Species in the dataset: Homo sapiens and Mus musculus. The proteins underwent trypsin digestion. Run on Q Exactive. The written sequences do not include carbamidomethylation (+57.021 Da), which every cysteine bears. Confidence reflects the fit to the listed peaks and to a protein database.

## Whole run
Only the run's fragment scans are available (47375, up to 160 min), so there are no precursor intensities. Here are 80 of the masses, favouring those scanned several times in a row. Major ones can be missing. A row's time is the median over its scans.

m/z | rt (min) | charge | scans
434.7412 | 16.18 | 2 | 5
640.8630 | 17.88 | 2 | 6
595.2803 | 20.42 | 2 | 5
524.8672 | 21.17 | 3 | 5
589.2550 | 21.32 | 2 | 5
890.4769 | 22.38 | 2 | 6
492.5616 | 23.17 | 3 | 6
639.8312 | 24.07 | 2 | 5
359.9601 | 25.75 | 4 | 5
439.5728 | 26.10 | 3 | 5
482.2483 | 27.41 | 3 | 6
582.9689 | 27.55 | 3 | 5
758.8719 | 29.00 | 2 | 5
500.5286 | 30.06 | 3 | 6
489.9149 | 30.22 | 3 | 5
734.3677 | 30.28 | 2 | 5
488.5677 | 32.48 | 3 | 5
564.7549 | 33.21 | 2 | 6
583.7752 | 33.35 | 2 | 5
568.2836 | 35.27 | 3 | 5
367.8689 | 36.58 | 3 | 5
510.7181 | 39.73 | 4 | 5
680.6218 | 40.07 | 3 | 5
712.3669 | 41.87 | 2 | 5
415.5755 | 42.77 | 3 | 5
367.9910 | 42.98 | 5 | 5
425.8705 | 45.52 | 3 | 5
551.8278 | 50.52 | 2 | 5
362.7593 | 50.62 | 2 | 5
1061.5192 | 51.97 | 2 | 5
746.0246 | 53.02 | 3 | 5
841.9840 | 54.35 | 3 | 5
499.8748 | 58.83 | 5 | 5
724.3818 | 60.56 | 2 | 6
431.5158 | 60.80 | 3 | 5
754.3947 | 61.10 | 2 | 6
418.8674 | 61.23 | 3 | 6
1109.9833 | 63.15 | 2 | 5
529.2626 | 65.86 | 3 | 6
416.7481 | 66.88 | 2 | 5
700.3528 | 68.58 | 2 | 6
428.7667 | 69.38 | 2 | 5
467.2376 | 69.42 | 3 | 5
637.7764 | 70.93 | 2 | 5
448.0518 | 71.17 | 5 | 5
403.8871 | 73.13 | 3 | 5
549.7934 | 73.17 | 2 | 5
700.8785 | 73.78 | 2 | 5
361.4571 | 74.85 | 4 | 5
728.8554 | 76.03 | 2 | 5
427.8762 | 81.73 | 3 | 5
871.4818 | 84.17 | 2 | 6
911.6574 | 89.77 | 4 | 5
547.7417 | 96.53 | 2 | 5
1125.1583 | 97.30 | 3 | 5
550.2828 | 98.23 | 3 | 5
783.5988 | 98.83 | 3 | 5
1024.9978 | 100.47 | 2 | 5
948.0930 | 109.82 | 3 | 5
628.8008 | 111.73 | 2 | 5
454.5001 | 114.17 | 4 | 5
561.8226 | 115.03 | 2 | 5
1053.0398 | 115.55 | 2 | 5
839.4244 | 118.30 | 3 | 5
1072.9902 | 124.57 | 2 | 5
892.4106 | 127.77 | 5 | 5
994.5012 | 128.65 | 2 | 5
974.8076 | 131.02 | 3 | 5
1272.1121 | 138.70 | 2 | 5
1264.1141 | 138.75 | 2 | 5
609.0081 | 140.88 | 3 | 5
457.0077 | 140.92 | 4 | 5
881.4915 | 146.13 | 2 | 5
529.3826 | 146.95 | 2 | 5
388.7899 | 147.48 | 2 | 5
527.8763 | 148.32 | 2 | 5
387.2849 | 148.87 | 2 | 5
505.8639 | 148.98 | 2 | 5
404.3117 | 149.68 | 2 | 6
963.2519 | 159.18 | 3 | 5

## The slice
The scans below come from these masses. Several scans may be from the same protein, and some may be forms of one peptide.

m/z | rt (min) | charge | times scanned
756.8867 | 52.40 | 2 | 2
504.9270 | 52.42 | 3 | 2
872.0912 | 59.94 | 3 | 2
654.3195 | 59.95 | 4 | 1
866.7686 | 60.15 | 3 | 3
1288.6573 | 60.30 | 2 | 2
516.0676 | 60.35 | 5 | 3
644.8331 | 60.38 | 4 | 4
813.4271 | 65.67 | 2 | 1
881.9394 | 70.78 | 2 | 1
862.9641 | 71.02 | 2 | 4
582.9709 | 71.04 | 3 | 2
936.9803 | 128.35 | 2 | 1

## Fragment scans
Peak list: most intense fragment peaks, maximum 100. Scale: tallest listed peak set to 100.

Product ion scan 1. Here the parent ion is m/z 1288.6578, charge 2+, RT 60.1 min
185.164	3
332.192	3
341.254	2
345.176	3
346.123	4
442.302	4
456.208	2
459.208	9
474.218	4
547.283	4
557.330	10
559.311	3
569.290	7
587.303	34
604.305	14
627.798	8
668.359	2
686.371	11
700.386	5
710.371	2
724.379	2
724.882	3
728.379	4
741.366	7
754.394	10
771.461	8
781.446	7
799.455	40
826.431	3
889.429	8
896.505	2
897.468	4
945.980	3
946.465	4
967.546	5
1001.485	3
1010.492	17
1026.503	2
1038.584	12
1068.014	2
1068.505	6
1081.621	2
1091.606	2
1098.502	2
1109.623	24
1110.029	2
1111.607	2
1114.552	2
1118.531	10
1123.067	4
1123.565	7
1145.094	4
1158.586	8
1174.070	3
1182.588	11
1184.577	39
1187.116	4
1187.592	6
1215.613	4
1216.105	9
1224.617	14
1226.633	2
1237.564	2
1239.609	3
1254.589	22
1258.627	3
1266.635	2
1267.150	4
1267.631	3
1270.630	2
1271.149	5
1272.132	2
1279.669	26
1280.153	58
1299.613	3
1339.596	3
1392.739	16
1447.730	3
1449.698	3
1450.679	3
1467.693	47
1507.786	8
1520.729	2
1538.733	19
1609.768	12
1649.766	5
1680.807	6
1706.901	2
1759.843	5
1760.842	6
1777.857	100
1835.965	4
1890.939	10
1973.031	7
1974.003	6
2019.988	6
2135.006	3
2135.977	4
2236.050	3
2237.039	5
Candidates, best first:
  VIKTDELPAAAPADSAREHGSQAGGK | 99%
Protein: Clustered mitochondria protein homolog (Cluh, A0A0R4J140, Mus musculus)
Fragment annotation: 185.164 = a2, 332.192 = y4, 341.254 = b3, 345.176 = internal KTD, 346.123 = internal TDE, 442.302 = b4, 459.208 = internal TDEL, 474.218 = internal KTDE, 547.283 = y6, 557.330 = b5, 604.305 = y7, 668.359 = b6-H2O, 686.371 = b6, 741.366 = y8, 771.461 = a7, 781.446 = b7-H2O, 799.455 = b7, 889.429 = y19++, 896.505 = b8, 945.980 = y20++, 967.546 = b9, 1001.485 = y21-H2O++, 1010.492 = y21++, 1026.503 = y10, 1038.584 = b10, 1068.014 = y22++, 1081.621 = a11, 1091.606 = b11-H2O, 1109.623 = b11, 1110.029 = y23-NH3++, 1114.552 = b22-NH3++, 1118.531 = y23++, 1123.067 = b22++, 1123.565 = b22++ isotope, 1158.586 = b23++, 1174.070 = y24-NH3++, 1182.588 = y24++, 1184.577 = y12, 1215.613 = b25++, 1216.105 = b25++ isotope, 1279.669 = parent-H2O++, 1280.153 = parent-NH3++, 1299.613 = y13, 1392.739 = b14, 1449.698 = y15-H2O, 1450.679 = y15-NH3, 1467.693 = y15, 1520.729 = y16-H2O, 1538.733 = y16, 1609.768 = y17, 1680.807 = y18, 1706.901 = b17, 1759.843 = y19-H2O, 1760.842 = y19-NH3, 1777.857 = y19, 1835.965 = b18, 1890.939 = y20, 1973.031 = b19, 2019.988 = y21, 2135.006 = y22, 2236.050 = y23, 2237.039 = y23 isotope

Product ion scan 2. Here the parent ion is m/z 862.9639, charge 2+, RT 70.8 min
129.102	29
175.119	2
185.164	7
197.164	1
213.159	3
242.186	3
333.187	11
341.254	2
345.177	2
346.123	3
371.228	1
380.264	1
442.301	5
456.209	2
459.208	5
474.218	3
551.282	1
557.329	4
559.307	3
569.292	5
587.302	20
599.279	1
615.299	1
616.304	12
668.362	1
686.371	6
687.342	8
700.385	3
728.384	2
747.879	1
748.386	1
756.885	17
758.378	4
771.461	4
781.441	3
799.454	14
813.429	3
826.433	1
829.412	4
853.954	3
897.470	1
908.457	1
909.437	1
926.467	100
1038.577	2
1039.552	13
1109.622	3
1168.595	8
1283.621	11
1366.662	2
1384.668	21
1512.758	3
Relative to scan 1, the neutral mass is about 851.39 Da lighter. Recurring here: scan 1's b3, b4, b5, b6, b7, b10 and b11. Moved by the same mass: that scan's y10 to 175.119 (y1 here), y12 to 333.187 (y3 here), y15 to 616.304 (y6 here), y16 to 687.342 (y7 here), y17 to 758.378 (y8 here).
Candidates, best first:
  VIKTDELPAAAPADSAR | 99%
Protein: Clustered mitochondria protein homolog (Cluh, A0A0R4J140, Mus musculus)
Fragment annotation: 175.119 = y1, 185.164 = a2, 213.159 = b2, 242.186 = internal IK, 333.187 = y3, 341.254 = b3, 345.177 = internal KTD, 346.123 = internal TDE, 442.301 = b4, 459.208 = internal TDEL, 474.218 = internal KTDE, 557.329 = b5, 599.279 = y6-NH3, 616.304 = y6, 668.362 = b6-H2O, 686.371 = b6, 687.342 = y7, 747.879 = y15-H2O++, 748.386 = y15-H2O++ isotope, 756.885 = y15++, 758.378 = y8, 771.461 = a7, 781.441 = b7-H2O, 799.454 = b7, 813.429 = y16++, 829.412 = y9, 853.954 = parent-H2O++, 908.457 = y10-H2O, 909.437 = y10-NH3, 926.467 = y10, 1038.577 = b10, 1039.552 = y11, 1109.622 = b11, 1168.595 = y12, 1283.621 = y13, 1366.662 = y14-H2O, 1384.668 = y14, 1512.758 = y15

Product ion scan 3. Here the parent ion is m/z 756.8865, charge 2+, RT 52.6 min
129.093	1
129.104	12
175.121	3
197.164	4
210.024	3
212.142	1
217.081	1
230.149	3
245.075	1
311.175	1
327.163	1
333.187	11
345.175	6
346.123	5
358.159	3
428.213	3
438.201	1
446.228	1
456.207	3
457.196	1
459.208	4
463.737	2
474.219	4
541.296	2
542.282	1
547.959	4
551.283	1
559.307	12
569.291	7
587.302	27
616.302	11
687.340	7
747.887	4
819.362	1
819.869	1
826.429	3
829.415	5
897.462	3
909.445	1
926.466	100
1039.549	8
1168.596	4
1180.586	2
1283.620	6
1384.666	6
Against scan 2, this peptide measures about 212.15 Da lighter. Recurring here: scan 2's y6, y7, y9, y10, y11, y12, y13 and y14. Moved by the same mass: scan 2's b4 to 230.149 (b2 here), b5 to 345.175 (b3 here), b6 to 474.219 (b4 here), b7 to 587.302 (b5 here), b10 to 826.429 (b8 here).
Candidates, best first:
  KTDELPAAAPADSAR | 99%
Protein: Clustered mitochondria protein homolog (Cluh, A0A0R4J140, Mus musculus)
Fragment annotation: 175.121 = y1, 212.142 = b2-H2O, 217.081 = internal TD, 230.149 = b2, 245.075 = internal DE, 327.163 = b3-H2O, 333.187 = y3, 345.175 = b3, 346.123 = internal TDE, 358.159 = internal DEL, 456.207 = b4-H2O, 457.196 = b4-NH3, 459.208 = internal TDEL, 463.737 = y10++, 474.219 = b4, 559.307 = a5, 569.291 = b5-H2O, 587.302 = b5, 616.302 = y6, 687.340 = y7, 826.429 = b8, 829.415 = y9, 897.462 = b9, 909.445 = y10-NH3, 926.466 = y10, 1039.549 = y11, 1168.596 = y12, 1180.586 = b12, 1283.620 = y13, 1384.666 = y14

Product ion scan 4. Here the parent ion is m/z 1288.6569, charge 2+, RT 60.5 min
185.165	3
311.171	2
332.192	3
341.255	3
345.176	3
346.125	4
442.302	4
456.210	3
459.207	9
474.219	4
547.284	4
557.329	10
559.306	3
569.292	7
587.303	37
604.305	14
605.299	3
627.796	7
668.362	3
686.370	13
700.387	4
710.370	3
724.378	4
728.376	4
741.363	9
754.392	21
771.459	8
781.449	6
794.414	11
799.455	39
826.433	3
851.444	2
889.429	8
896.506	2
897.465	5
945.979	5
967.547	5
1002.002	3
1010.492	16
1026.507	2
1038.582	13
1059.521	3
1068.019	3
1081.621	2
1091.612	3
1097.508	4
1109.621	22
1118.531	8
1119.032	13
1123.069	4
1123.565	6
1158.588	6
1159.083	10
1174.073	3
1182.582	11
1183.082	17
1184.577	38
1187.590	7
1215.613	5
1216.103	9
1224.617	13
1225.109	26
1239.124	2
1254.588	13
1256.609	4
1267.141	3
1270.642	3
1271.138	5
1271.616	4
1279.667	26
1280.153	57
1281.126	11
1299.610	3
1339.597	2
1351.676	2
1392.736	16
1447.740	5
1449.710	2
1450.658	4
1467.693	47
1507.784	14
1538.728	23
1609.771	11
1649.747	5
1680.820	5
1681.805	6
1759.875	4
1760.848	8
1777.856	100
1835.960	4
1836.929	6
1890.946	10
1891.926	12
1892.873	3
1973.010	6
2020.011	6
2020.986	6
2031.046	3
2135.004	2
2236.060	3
The same precursor as scan 1 and at about the same time. The peaks in common include scan 1's y20, y20++, y21++, y22, y22++, y23, y23++ and y24++.
Candidates, best first:
  VIKTDELPAAAPADSAREHGSQAGGK | 99%
Protein: Clustered mitochondria protein homolog (Cluh, A0A0R4J140, Mus musculus)
Fragment annotation: 185.165 = a2, 311.171 = internal PAAA, 332.192 = y4, 341.255 = b3, 345.176 = internal KTD, 346.125 = internal TDE, 442.302 = b4, 459.207 = internal TDEL, 474.219 = internal KTDE, 547.284 = y6, 557.329 = b5, 604.305 = y7, 668.362 = b6-H2O, 686.370 = b6, 741.363 = y8, 771.459 = a7, 781.449 = b7-H2O, 799.455 = b7, 889.429 = y19++, 896.506 = b8, 945.979 = y20++, 967.547 = b9, 1010.492 = y21++, 1026.507 = y10, 1038.582 = b10, 1068.019 = y22++, 1081.621 = a11, 1091.612 = b11-H2O, 1109.621 = b11, 1118.531 = y23++, 1119.032 = y23++ isotope, 1123.069 = b22++, 1123.565 = b22++ isotope, 1158.588 = b23++, 1159.083 = b23++ isotope, 1174.073 = y24-NH3++, 1182.582 = y24++, 1183.082 = y24++ isotope, 1184.577 = y12, 1215.613 = b25++, 1239.124 = y25++, 1280.153 = parent-NH3++, 1299.610 = y13, 1392.736 = b14, 1450.658 = y15-NH3, 1467.693 = y15, 1538.728 = y16, 1609.771 = y17, 1680.820 = y18, 1760.848 = y19-NH3, 1777.856 = y19, 1835.960 = b18, 1890.946 = y20, 1973.010 = b19, 2135.004 = y22, 2236.060 = y23

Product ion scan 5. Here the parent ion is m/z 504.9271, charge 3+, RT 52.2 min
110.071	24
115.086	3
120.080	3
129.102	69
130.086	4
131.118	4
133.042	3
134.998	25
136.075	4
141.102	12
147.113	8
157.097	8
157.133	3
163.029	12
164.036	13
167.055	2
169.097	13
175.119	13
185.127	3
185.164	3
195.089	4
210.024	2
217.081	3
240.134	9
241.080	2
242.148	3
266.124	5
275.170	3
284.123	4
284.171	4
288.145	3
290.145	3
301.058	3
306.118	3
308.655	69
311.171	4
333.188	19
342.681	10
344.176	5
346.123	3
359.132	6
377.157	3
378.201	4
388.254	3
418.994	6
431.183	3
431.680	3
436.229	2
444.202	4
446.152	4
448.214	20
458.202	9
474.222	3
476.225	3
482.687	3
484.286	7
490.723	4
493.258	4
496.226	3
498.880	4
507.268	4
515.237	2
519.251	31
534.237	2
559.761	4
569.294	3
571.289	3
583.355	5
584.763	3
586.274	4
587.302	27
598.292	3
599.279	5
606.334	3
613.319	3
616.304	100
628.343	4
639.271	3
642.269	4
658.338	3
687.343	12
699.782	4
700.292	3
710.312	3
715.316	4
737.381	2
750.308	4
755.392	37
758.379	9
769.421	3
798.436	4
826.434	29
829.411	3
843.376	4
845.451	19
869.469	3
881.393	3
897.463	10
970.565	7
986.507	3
The same neutral mass as scan 3, at another charge and at about the same time. Shared peaks include scan 3's b5, b8, b9, y1, y3, y6, y7 and y9.
Candidates, best first:
  KTDELPAAAPADSAR | 99%
Protein: Clustered mitochondria protein homolog (Cluh, A0A0R4J140, Mus musculus)
Fragment annotation: 141.102 = internal PA-CO, 169.097 = internal PA, 175.119 = y1, 217.081 = internal TD, 240.134 = internal PAA, 284.123 = internal PAD, 308.655 = y6++, 311.171 = internal PAAA, 333.188 = y3, 342.681 = b6++, 344.176 = y7++, 346.123 = internal TDE, 378.201 = b7++, 431.183 = y4-NH3, 448.214 = y4, 474.222 = b4, 519.251 = y5, 569.294 = b5-H2O, 587.302 = b5, 598.292 = y6-H2O, 599.279 = y6-NH3, 616.304 = y6, 687.343 = y7, 737.381 = b7-H2O, 755.392 = b7, 758.379 = y8, 798.436 = a8, 826.434 = b8, 829.411 = y9, 869.469 = a9, 897.463 = b9

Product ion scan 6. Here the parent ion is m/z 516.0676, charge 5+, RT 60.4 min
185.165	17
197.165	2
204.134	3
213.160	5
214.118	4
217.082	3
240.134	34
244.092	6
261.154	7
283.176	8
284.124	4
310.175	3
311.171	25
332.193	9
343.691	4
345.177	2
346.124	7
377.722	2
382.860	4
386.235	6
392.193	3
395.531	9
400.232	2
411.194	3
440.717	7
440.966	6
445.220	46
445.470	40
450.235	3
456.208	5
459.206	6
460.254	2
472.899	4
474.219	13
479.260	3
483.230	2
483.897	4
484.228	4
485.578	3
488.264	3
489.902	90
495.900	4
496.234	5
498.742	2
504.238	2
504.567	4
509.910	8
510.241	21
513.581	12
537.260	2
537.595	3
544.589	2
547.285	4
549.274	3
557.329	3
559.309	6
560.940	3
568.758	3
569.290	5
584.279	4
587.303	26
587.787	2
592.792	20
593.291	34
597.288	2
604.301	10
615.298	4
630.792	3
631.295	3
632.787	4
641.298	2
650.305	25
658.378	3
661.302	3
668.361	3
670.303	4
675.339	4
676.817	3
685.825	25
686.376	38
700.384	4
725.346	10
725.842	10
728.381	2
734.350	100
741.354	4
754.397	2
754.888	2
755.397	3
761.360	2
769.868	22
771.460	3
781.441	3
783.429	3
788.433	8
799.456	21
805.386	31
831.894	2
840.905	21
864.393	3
Same neutral mass as scan 1, in a different charge state and at about the same time. Shared peaks include scan 1's b5, b6, b7, y4, y6 and y7.
Candidates, best first:
  VIKTDELPAAAPADSAREHGSQAGGK | 99%
Protein: Clustered mitochondria protein homolog (Cluh, A0A0R4J140, Mus musculus)
Fragment annotation: 185.165 = a2, 204.134 = y2, 213.160 = b2, 214.118 = internal AAA, 217.082 = internal TD, 240.134 = internal PAA, 261.154 = y3, 284.124 = internal PAD, 311.171 = internal PAAA, 332.193 = y4, 343.691 = b6++, 345.177 = internal KTD, 346.124 = internal TDE, 395.531 = y12+++, 400.232 = b7++, 459.206 = internal TDEL, 460.254 = y5, 474.219 = internal KTDE, 479.260 = internal PAAAPA, 489.902 = y15+++, 513.581 = y16+++, 537.260 = y17+++, 537.595 = y17+++ isotope, 547.285 = y6, 549.274 = y11++, 557.329 = b5, 560.940 = y18+++, 584.279 = y12-NH3++, 592.792 = y12++, 593.291 = y19+++, 604.301 = y7, 641.298 = y13-H2O++, 650.305 = y13++, 658.378 = a6, 668.361 = b6-H2O, 676.817 = y14-H2O++, 685.825 = y14++, 686.376 = b6, 725.346 = y15-H2O++, 725.842 = y15-NH3++, 734.350 = y15++, 761.360 = y16-NH3++, 769.868 = y16++, 771.460 = a7, 781.441 = b7-H2O, 799.456 = b7, 805.386 = y17++, 831.894 = y18-H2O++, 840.905 = y18++

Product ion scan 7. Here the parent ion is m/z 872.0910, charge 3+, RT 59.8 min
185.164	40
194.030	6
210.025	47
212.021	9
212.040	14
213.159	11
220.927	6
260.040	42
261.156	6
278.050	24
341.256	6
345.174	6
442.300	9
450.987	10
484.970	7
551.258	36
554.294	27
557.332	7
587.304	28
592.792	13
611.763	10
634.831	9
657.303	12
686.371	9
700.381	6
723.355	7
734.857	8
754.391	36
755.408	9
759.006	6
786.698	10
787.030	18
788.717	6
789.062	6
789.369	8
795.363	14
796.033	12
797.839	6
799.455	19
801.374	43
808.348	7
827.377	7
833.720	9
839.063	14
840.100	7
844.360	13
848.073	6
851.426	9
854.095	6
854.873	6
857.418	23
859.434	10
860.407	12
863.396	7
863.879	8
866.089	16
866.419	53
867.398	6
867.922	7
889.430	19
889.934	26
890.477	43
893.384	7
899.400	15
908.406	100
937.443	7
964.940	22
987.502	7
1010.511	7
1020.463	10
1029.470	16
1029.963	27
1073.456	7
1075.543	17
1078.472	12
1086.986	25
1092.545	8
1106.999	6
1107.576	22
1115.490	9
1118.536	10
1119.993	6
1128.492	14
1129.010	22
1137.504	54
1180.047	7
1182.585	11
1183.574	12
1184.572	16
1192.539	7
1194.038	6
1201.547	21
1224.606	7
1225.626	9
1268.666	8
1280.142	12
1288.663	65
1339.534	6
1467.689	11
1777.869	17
Candidates, best first:
  VIKTDELPAAAPADSAREHGSQAGGK and a calcium ion in place of two protons (+37.947 Da), position not fixed by the fragments | 40%
  something unlisted | 60%
Protein: Clustered mitochondria protein homolog (Cluh, A0A0R4J140, Mus musculus), if the peptide is right
Fragment annotation: 185.164 = a2, 213.159 = b2, 261.156 = y3, 341.256 = b3, 345.174 = internal KTD, 442.300 = b4, 557.332 = b5, 592.792 = y12++, 686.371 = b6, 723.355 = y8-H2O, 799.455 = b7, 801.374 = y24+++, 839.063 = y25+++, 866.089 = parent-H2O+++, 866.419 = parent-NH3+++, 899.400 = y19-H2O++, 908.406 = y19++, 937.443 = b18++, 964.940 = y20++, 1020.463 = y21-H2O++, 1029.470 = y21++, 1029.963 = y21++ isotope, 1078.472 = y22-NH3++, 1086.986 = y22++, 1128.492 = y23-H2O++, 1129.010 = y23-NH3++, 1137.504 = y23++, 1184.572 = y12, 1192.539 = y24-H2O++, 1201.547 = y24++

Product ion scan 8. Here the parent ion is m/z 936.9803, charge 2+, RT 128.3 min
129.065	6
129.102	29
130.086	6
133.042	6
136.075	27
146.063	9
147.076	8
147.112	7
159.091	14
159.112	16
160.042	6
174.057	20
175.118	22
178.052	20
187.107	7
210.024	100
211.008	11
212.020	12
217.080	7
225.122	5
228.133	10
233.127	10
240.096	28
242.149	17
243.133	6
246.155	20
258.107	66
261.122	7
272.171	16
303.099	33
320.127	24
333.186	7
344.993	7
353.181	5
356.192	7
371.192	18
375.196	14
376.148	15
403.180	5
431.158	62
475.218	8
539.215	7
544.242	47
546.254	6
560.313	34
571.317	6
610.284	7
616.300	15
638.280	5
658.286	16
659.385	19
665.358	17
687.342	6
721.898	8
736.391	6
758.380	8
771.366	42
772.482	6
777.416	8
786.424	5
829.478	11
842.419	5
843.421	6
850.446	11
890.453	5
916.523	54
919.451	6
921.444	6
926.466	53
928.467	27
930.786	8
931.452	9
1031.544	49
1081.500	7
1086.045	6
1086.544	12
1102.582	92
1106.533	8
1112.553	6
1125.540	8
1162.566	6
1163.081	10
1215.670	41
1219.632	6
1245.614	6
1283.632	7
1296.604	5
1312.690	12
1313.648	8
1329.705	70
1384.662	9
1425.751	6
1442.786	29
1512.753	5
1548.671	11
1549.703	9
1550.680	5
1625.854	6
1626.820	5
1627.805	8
Candidates, best first:
  M(+15.99)VIKTDELPAAAPADSAR with an M+1 precursor | 90%
Protein: Clustered mitochondria protein homolog (Cluh, A0A0R4J140, Mus musculus)
Fragment annotation: 175.118 = y1, 246.155 = y2, 333.186 = y3, 571.317 = b5-H2O, 616.300 = y6, 687.342 = y7, 758.380 = y8, 926.466 = y10, 928.467 = b8-H2O, 1283.632 = y13, 1384.662 = y14, 1512.753 = y15, 1625.854 = y16, 1626.820 = b16

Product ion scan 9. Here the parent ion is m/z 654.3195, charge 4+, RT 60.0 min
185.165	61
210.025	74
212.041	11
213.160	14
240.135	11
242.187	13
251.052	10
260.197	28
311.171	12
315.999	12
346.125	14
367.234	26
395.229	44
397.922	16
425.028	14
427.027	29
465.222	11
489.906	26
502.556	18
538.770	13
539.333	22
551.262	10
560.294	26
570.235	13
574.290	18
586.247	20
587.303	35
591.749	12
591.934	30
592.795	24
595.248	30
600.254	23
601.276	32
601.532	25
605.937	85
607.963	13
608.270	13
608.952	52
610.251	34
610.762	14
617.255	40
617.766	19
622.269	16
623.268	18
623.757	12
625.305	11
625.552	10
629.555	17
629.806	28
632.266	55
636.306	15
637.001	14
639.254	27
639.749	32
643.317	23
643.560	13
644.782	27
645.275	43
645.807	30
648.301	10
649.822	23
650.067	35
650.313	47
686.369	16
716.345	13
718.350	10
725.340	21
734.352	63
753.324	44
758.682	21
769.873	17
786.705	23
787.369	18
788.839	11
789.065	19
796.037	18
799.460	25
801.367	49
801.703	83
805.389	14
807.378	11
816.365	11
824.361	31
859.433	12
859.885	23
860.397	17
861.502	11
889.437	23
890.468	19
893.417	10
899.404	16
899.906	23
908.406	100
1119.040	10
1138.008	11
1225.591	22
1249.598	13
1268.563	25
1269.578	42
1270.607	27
Candidates, best first: not identified

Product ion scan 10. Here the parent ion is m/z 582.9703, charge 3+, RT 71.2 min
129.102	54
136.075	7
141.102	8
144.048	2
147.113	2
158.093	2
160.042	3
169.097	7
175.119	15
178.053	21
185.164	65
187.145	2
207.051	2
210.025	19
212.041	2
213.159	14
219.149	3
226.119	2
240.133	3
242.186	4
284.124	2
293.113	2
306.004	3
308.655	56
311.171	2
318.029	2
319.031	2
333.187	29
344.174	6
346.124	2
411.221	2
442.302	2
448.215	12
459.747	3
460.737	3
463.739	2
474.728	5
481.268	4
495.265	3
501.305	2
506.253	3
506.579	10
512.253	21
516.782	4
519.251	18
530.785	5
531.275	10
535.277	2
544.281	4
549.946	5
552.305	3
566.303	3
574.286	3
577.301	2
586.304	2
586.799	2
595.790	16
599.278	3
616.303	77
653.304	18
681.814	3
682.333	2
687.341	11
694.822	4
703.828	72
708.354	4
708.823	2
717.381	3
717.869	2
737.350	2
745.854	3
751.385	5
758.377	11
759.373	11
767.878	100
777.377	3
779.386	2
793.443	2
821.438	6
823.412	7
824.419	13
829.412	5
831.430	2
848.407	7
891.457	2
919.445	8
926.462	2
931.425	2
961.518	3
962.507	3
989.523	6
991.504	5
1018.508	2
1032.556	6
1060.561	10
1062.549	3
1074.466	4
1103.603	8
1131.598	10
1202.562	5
Relative to scan 2, this peptide measures about 21.98 Da heavier. The peaks in common include scan 2's b4, y1, y3, y6, y7, y8, y9 and y10. Moved by the same mass, divided by the ion's charge: scan 2's b6 to 708.354, b7 to 821.438, b10 to 1060.561, b11 to 1131.598, y15++ to 767.878.
Candidates, best first:
  VIKTDELPAAAPADSAR with a sodium ion in place of a proton (+21.982 Da); the site is not settled | 90%
Protein: Clustered mitochondria protein homolog (Cluh, A0A0R4J140, Mus musculus)
Fragment annotation: 141.102 = internal PA-CO, 158.093 = y1-NH3, 169.097 = internal PA, 175.119 = y1, 185.164 = a2, 213.159 = b2, 240.133 = internal PAA, 242.186 = internal IK, 284.124 = internal PAD, 308.655 = y6++, 311.171 = internal PAAA, 333.187 = y3, 344.174 = y7++, 411.221 = b7++, 442.302 = b4, 448.215 = y4, 459.747 = b8++, 463.739 = y10++, 495.265 = b9++, 512.253 = y15+++, 519.251 = y5, 530.785 = b10++, 549.946 = y16+++, 566.303 = b11++, 595.790 = y12++, 599.278 = y6-NH3, 616.303 = y6, 653.304 = y13++, 687.341 = y7, 694.822 = y14-H2O++, 703.828 = y14++, 708.354 = b6, 758.377 = y8, 767.878 = y15++, 793.443 = a7, 821.438 = b7, 824.419 = y16++, 829.412 = y9, 926.462 = y10, 989.523 = b9, 1060.561 = b10, 1103.603 = a11, 1131.598 = b11

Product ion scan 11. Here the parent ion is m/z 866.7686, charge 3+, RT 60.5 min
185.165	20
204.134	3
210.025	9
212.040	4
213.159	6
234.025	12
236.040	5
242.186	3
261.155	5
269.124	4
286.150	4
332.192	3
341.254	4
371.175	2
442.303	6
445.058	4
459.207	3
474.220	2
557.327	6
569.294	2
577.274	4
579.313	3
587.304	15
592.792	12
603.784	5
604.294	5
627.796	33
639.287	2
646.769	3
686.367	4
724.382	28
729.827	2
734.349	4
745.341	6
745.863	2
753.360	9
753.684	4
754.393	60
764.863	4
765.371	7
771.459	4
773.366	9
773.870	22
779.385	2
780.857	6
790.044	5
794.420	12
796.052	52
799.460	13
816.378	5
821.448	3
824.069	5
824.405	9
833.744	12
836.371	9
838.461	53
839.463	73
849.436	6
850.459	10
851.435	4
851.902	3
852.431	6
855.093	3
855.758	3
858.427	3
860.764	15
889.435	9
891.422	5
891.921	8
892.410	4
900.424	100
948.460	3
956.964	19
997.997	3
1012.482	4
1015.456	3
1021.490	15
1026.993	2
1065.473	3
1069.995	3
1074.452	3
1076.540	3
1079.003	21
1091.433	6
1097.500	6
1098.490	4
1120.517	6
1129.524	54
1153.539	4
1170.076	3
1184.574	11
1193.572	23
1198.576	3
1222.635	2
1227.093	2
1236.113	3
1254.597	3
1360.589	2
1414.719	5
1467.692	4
Compared with scan 6, the neutral mass is about 21.98 Da heavier. Recurring here: that scan's b2, b5, b6, b7, y2, y3, y4 and y12++. Shifted by that mass, divided by the ion's charge: scan 6's y15++ to 745.341, y16++ to 780.857, y17++ to 816.378, y18++ to 851.902.
Candidates, best first:
  VIKTDELPAAAPADSAREHGSQAGGK, carrying a sodium ion in place of a proton (+21.982 Da) at an undetermined site | 90%
Protein: Clustered mitochondria protein homolog (Cluh, A0A0R4J140, Mus musculus)
Fragment annotation: 185.165 = a2, 204.134 = y2, 213.159 = b2, 261.155 = y3, 332.192 = y4, 341.254 = b3, 442.303 = b4, 459.207 = internal TDEL, 474.220 = internal KTDE, 557.327 = b5, 592.792 = y12++, 686.367 = b6, 745.341 = y15++, 771.459 = a7, 780.857 = y16++, 796.052 = y24+++, 799.460 = b7, 816.378 = y17++, 833.744 = y25+++, 851.902 = y18++, 860.764 = parent-H2O+++, 891.422 = y19-H2O++, 891.921 = y19-H2O++ isotope, 900.424 = y19++, 948.460 = y20-NH3++, 956.964 = y20++, 997.997 = b19++, 1012.482 = y21-H2O++, 1021.490 = y21++, 1069.995 = y22-H2O++, 1079.003 = y22++, 1120.517 = y23-H2O++, 1129.524 = y23++, 1184.574 = y12, 1193.572 = y24++, 1414.719 = b14

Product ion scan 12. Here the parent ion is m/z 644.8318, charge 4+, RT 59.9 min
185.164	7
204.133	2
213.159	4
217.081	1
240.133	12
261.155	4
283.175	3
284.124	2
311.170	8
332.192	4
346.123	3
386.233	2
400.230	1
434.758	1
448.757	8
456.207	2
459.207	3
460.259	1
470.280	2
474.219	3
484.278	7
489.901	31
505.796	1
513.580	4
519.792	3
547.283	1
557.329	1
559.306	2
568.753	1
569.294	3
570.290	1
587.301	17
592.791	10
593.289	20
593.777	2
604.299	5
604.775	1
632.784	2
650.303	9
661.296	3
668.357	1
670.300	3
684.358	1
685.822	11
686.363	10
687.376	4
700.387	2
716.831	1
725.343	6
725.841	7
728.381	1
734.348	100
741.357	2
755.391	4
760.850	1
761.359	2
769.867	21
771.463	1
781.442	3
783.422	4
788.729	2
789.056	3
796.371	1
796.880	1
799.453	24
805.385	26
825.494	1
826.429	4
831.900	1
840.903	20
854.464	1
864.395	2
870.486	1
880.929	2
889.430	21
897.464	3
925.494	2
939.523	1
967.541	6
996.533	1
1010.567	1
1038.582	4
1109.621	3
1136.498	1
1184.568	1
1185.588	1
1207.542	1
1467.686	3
Same neutral mass as scan 4, at another charge. The peaks in common include scan 4's b11, y4, y6, y7, y8, y12, y15 and y19++.
Candidates, best first:
  VIKTDELPAAAPADSAREHGSQAGGK | 99%
Protein: Clustered mitochondria protein homolog (Cluh, A0A0R4J140, Mus musculus)
Fragment annotation: 185.164 = a2, 204.133 = y2, 213.159 = b2, 217.081 = internal TD, 240.133 = internal PAA, 261.155 = y3, 284.124 = internal PAD, 311.170 = internal PAAA, 332.192 = y4, 346.123 = internal TDE, 400.230 = b7++, 448.757 = b8++, 459.207 = internal TDEL, 474.219 = internal KTDE, 484.278 = b9++, 489.901 = y15+++, 513.580 = y16+++, 519.792 = b10++, 547.283 = y6, 557.329 = b5, 592.791 = y12++, 593.289 = y19+++, 604.299 = y7, 650.303 = y13++, 668.357 = b6-H2O, 685.822 = y14++, 686.363 = b6, 725.343 = y15-H2O++, 725.841 = y15-NH3++, 734.348 = y15++, 741.357 = y8, 761.359 = y16-NH3++, 769.867 = y16++, 771.463 = a7, 781.442 = b7-H2O, 796.371 = y17-H2O++, 796.880 = y17-NH3++, 799.453 = b7, 805.385 = y17++, 831.900 = y18-H2O++, 840.903 = y18++, 889.430 = y19++, 967.541 = b9, 1038.582 = b10, 1109.621 = b11, 1184.568 = y12, 1467.686 = y15

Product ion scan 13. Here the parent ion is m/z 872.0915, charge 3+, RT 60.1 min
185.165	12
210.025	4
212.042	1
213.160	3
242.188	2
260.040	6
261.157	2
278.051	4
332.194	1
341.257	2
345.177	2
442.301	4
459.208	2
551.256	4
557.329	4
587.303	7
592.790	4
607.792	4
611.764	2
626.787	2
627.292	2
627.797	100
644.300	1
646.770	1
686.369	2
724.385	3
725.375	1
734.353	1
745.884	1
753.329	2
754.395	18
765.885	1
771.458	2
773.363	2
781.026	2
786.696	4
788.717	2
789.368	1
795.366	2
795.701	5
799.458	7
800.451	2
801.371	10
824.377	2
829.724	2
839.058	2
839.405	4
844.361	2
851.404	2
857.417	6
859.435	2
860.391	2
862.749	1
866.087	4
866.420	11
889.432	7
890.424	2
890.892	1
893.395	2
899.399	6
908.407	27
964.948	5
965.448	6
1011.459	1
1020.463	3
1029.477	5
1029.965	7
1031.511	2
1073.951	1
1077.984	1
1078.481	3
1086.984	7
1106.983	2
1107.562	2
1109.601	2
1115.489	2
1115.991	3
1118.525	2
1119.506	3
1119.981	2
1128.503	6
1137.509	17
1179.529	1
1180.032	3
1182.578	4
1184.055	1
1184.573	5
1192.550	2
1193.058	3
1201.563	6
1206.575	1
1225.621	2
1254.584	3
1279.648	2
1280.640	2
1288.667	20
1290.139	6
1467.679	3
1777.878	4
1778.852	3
Candidates, best first:
  VIKTDELPAAAPADSAREHGSQAGGK + a potassium ion in place of a proton (+37.956 Da) (site open) | 40%
  something unlisted | 60%
Protein: Clustered mitochondria protein homolog (Cluh, A0A0R4J140, Mus musculus), if the peptide is right
Fragment annotation: 185.165 = a2, 213.160 = b2, 261.157 = y3, 332.194 = y4, 341.257 = b3, 345.177 = internal KTD, 442.301 = b4, 459.208 = internal TDEL, 557.329 = b5, 592.790 = y12++, 686.369 = b6, 753.329 = y15++, 771.458 = a7, 799.458 = b7, 801.371 = y24+++, 824.377 = y17++, 866.087 = parent-H2O+++, 866.420 = parent-NH3+++, 899.399 = y19-H2O++, 908.407 = y19++, 964.948 = y20++, 965.448 = y20++ isotope, 1020.463 = y21-H2O++, 1029.477 = y21++, 1077.984 = y22-H2O++, 1078.481 = y22-NH3++, 1086.984 = y22++, 1109.601 = b11, 1128.503 = y23-H2O++, 1137.509 = y23++, 1184.573 = y12, 1192.550 = y24-H2O++, 1193.058 = y24-NH3++, 1201.563 = y24++

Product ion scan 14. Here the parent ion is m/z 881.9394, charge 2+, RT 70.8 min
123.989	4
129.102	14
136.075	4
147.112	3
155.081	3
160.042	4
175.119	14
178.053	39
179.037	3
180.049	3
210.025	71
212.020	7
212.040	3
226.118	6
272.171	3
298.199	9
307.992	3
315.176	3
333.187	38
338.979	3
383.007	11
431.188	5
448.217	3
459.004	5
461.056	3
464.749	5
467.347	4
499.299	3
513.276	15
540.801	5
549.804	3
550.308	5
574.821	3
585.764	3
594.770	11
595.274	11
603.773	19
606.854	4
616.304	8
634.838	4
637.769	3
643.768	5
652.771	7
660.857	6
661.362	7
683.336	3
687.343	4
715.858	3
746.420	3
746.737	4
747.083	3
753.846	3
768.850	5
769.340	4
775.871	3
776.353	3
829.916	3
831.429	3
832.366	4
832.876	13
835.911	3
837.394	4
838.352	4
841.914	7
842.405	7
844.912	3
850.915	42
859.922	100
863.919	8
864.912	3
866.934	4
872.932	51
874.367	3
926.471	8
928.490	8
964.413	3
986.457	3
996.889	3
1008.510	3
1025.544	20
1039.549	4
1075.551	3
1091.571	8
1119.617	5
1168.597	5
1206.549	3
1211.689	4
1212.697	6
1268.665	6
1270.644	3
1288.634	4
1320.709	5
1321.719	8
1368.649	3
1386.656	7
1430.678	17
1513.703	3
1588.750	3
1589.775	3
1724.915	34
Compared with scan 2, this peptide measures about 37.95 Da heavier. The peaks in common include that scan's y1, y3, y6, y7, y10, y11 and y12. Shifted by that mass, divided by the ion's charge: scan 2's b5 to 595.274, y15++ to 775.871.
Candidates, best first:
  VIKTDELPAAAPADSAR, carrying a potassium ion in place of a proton (+37.956 Da) at an undetermined site | 90%
Protein: Clustered mitochondria protein homolog (Cluh, A0A0R4J140, Mus musculus)
Fragment annotation: 175.119 = y1, 315.176 = y3-H2O, 333.187 = y3, 431.188 = y4-NH3, 448.217 = y4, 595.274 = b5, 616.304 = y6, 652.771 = y13-NH3++, 687.343 = y7, 715.858 = b14++, 775.871 = y15++, 872.932 = parent-H2O++, 926.471 = y10, 1039.549 = y11, 1168.597 = y12, 1430.678 = b14, 1588.750 = b16

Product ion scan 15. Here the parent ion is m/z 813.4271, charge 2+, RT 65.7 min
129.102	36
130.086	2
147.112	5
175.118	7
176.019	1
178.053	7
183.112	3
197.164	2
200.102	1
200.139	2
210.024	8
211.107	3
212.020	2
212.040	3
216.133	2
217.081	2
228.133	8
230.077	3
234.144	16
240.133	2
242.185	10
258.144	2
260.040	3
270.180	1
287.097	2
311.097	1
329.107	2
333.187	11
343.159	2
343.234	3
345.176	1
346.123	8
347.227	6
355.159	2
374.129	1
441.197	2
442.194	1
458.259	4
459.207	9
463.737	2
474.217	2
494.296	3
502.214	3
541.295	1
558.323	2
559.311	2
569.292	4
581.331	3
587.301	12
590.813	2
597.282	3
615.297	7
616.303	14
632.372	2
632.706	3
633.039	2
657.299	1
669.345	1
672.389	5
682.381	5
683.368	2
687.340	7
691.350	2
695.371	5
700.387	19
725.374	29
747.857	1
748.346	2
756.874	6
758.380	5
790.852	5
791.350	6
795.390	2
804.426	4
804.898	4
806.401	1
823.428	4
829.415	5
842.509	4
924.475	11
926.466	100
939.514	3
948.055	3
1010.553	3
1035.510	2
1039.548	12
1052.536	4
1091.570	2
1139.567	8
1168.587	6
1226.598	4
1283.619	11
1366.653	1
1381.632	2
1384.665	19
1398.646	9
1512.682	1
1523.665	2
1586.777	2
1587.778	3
Compared with scan 2, the neutral mass is about 99.07 Da lighter. Recurring here: scan 2's y7, y8, y9, y10, y11, y12, y13 and y14. Moved by the same mass: scan 2's b3 to 242.185 (b2 here), b4 to 343.234 (b3 here), b5 to 458.259 (b4 here), b6 to 587.301 (b5 here), b7 to 700.387 (b6 here).
Candidates, best first:
  IKTDELPAAAPADSAR | 99%
Protein: Clustered mitochondria protein homolog (Cluh, A0A0R4J140, Mus musculus)
Fragment annotation: 175.118 = y1, 217.081 = internal TD, 240.133 = internal PAA, 242.185 = b2, 333.187 = y3, 343.234 = b3, 345.176 = internal KTD, 346.123 = internal TDE, 355.159 = internal APAD, 442.194 = internal PADSA, 458.259 = b4, 459.207 = internal TDEL, 463.737 = y10++, 474.217 = internal KTDE, 569.292 = b5-H2O, 587.301 = b5, 616.303 = y6, 672.389 = a6, 682.381 = b6-H2O, 687.340 = y7, 700.387 = b6, 758.380 = y8, 804.426 = parent-H2O++, 829.415 = y9, 926.466 = y10, 939.514 = b9, 1010.553 = b10, 1039.548 = y11, 1168.587 = y12, 1283.619 = y13, 1366.653 = y14-H2O, 1384.665 = y14

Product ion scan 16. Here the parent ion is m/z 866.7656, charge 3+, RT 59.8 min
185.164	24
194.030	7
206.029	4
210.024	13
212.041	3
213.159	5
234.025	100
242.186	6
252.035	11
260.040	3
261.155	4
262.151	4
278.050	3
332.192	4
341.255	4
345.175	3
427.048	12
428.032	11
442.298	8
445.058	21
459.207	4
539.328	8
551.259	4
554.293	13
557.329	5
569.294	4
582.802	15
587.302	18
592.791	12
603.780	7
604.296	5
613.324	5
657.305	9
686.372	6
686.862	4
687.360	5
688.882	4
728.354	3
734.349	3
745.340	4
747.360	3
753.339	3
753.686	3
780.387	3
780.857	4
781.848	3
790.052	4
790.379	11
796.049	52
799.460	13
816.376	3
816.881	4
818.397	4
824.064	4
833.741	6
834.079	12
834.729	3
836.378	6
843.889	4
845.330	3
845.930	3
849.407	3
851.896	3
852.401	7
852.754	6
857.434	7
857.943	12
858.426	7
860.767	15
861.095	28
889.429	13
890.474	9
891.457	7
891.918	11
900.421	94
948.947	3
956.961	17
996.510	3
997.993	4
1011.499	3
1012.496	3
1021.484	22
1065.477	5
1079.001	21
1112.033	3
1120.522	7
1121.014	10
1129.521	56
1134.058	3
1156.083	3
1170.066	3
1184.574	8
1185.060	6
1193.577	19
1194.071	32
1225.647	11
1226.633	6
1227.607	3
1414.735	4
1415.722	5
The same precursor as scan 11. Recurring here: that scan's y19++, y20++, y21++, y22++, y23++, y24++, y24+++ and y25+++.
Candidates, best first:
  VIKTDELPAAAPADSAREHGSQAGGK + a sodium ion in place of a proton (+21.982 Da) (site open) | 90%
Protein: Clustered mitochondria protein homolog (Cluh, A0A0R4J140, Mus musculus)
Fragment annotation: 185.164 = a2, 213.159 = b2, 242.186 = internal IK, 261.155 = y3, 332.192 = y4, 341.255 = b3, 345.175 = internal KTD, 442.298 = b4, 459.207 = internal TDEL, 557.329 = b5, 592.791 = y12++, 604.296 = y7, 686.372 = b6, 745.340 = y15++, 780.857 = y16++, 796.049 = y24+++, 799.460 = b7, 816.376 = y17++, 816.881 = y17++ isotope, 833.741 = y25+++, 834.079 = y25+++ isotope, 851.896 = y18++, 852.401 = y9-H2O, 860.767 = parent-H2O+++, 861.095 = parent-NH3+++, 891.918 = y19-NH3++, 900.421 = y19++, 956.961 = y20++, 997.993 = b19++, 1021.484 = y21++, 1079.001 = y22++, 1120.522 = y23-H2O++, 1121.014 = y23-NH3++, 1129.521 = y23++, 1134.058 = b22++, 1184.574 = y12, 1185.060 = y24-NH3++, 1193.577 = y24++, 1194.071 = y24++ isotope

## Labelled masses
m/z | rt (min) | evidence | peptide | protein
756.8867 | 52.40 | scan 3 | KTDELPAAAPADSAR | Cluh
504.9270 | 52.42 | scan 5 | KTDELPAAAPADSAR | Cluh
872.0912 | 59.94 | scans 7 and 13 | VIKTDELPAAAPADSAREHGSQAGGK, carrying a potassium ion in place of a proton (+37.956 Da) at an undetermined site (only a guess) | Cluh, if the peptide is right
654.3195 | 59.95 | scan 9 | unknown | -
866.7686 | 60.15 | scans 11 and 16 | VIKTDELPAAAPADSAREHGSQAGGK, carrying a sodium ion in place of a proton (+21.982 Da) at an undetermined site | Cluh
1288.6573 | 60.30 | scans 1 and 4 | VIKTDELPAAAPADSAREHGSQAGGK | Cluh
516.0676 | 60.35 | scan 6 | VIKTDELPAAAPADSAREHGSQAGGK | Cluh
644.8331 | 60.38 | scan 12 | VIKTDELPAAAPADSAREHGSQAGGK | Cluh
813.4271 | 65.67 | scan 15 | IKTDELPAAAPADSAR | Cluh
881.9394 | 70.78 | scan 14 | VIKTDELPAAAPADSAR with a potassium ion in place of a proton (+37.956 Da); the site is not settled | Cluh
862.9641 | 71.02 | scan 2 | VIKTDELPAAAPADSAR | Cluh
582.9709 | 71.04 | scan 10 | VIKTDELPAAAPADSAR with a sodium ion in place of a proton (+21.982 Da); the site is not settled | Cluh
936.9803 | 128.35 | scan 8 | M(+15.99)VIKTDELPAAAPADSAR with an M+1 precursor | Cluh

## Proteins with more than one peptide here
- Scans 1, 2, 3, 4, 5, 6, 8, 10, 11, 12, 14, 15 and 16: 5 peptides of Clustered mitochondria protein homolog (Cluh, A0A0R4J140, Mus musculus). These scans cover residues 1-27 of its 1353 residues. Scans 7 and 13 may belong here too.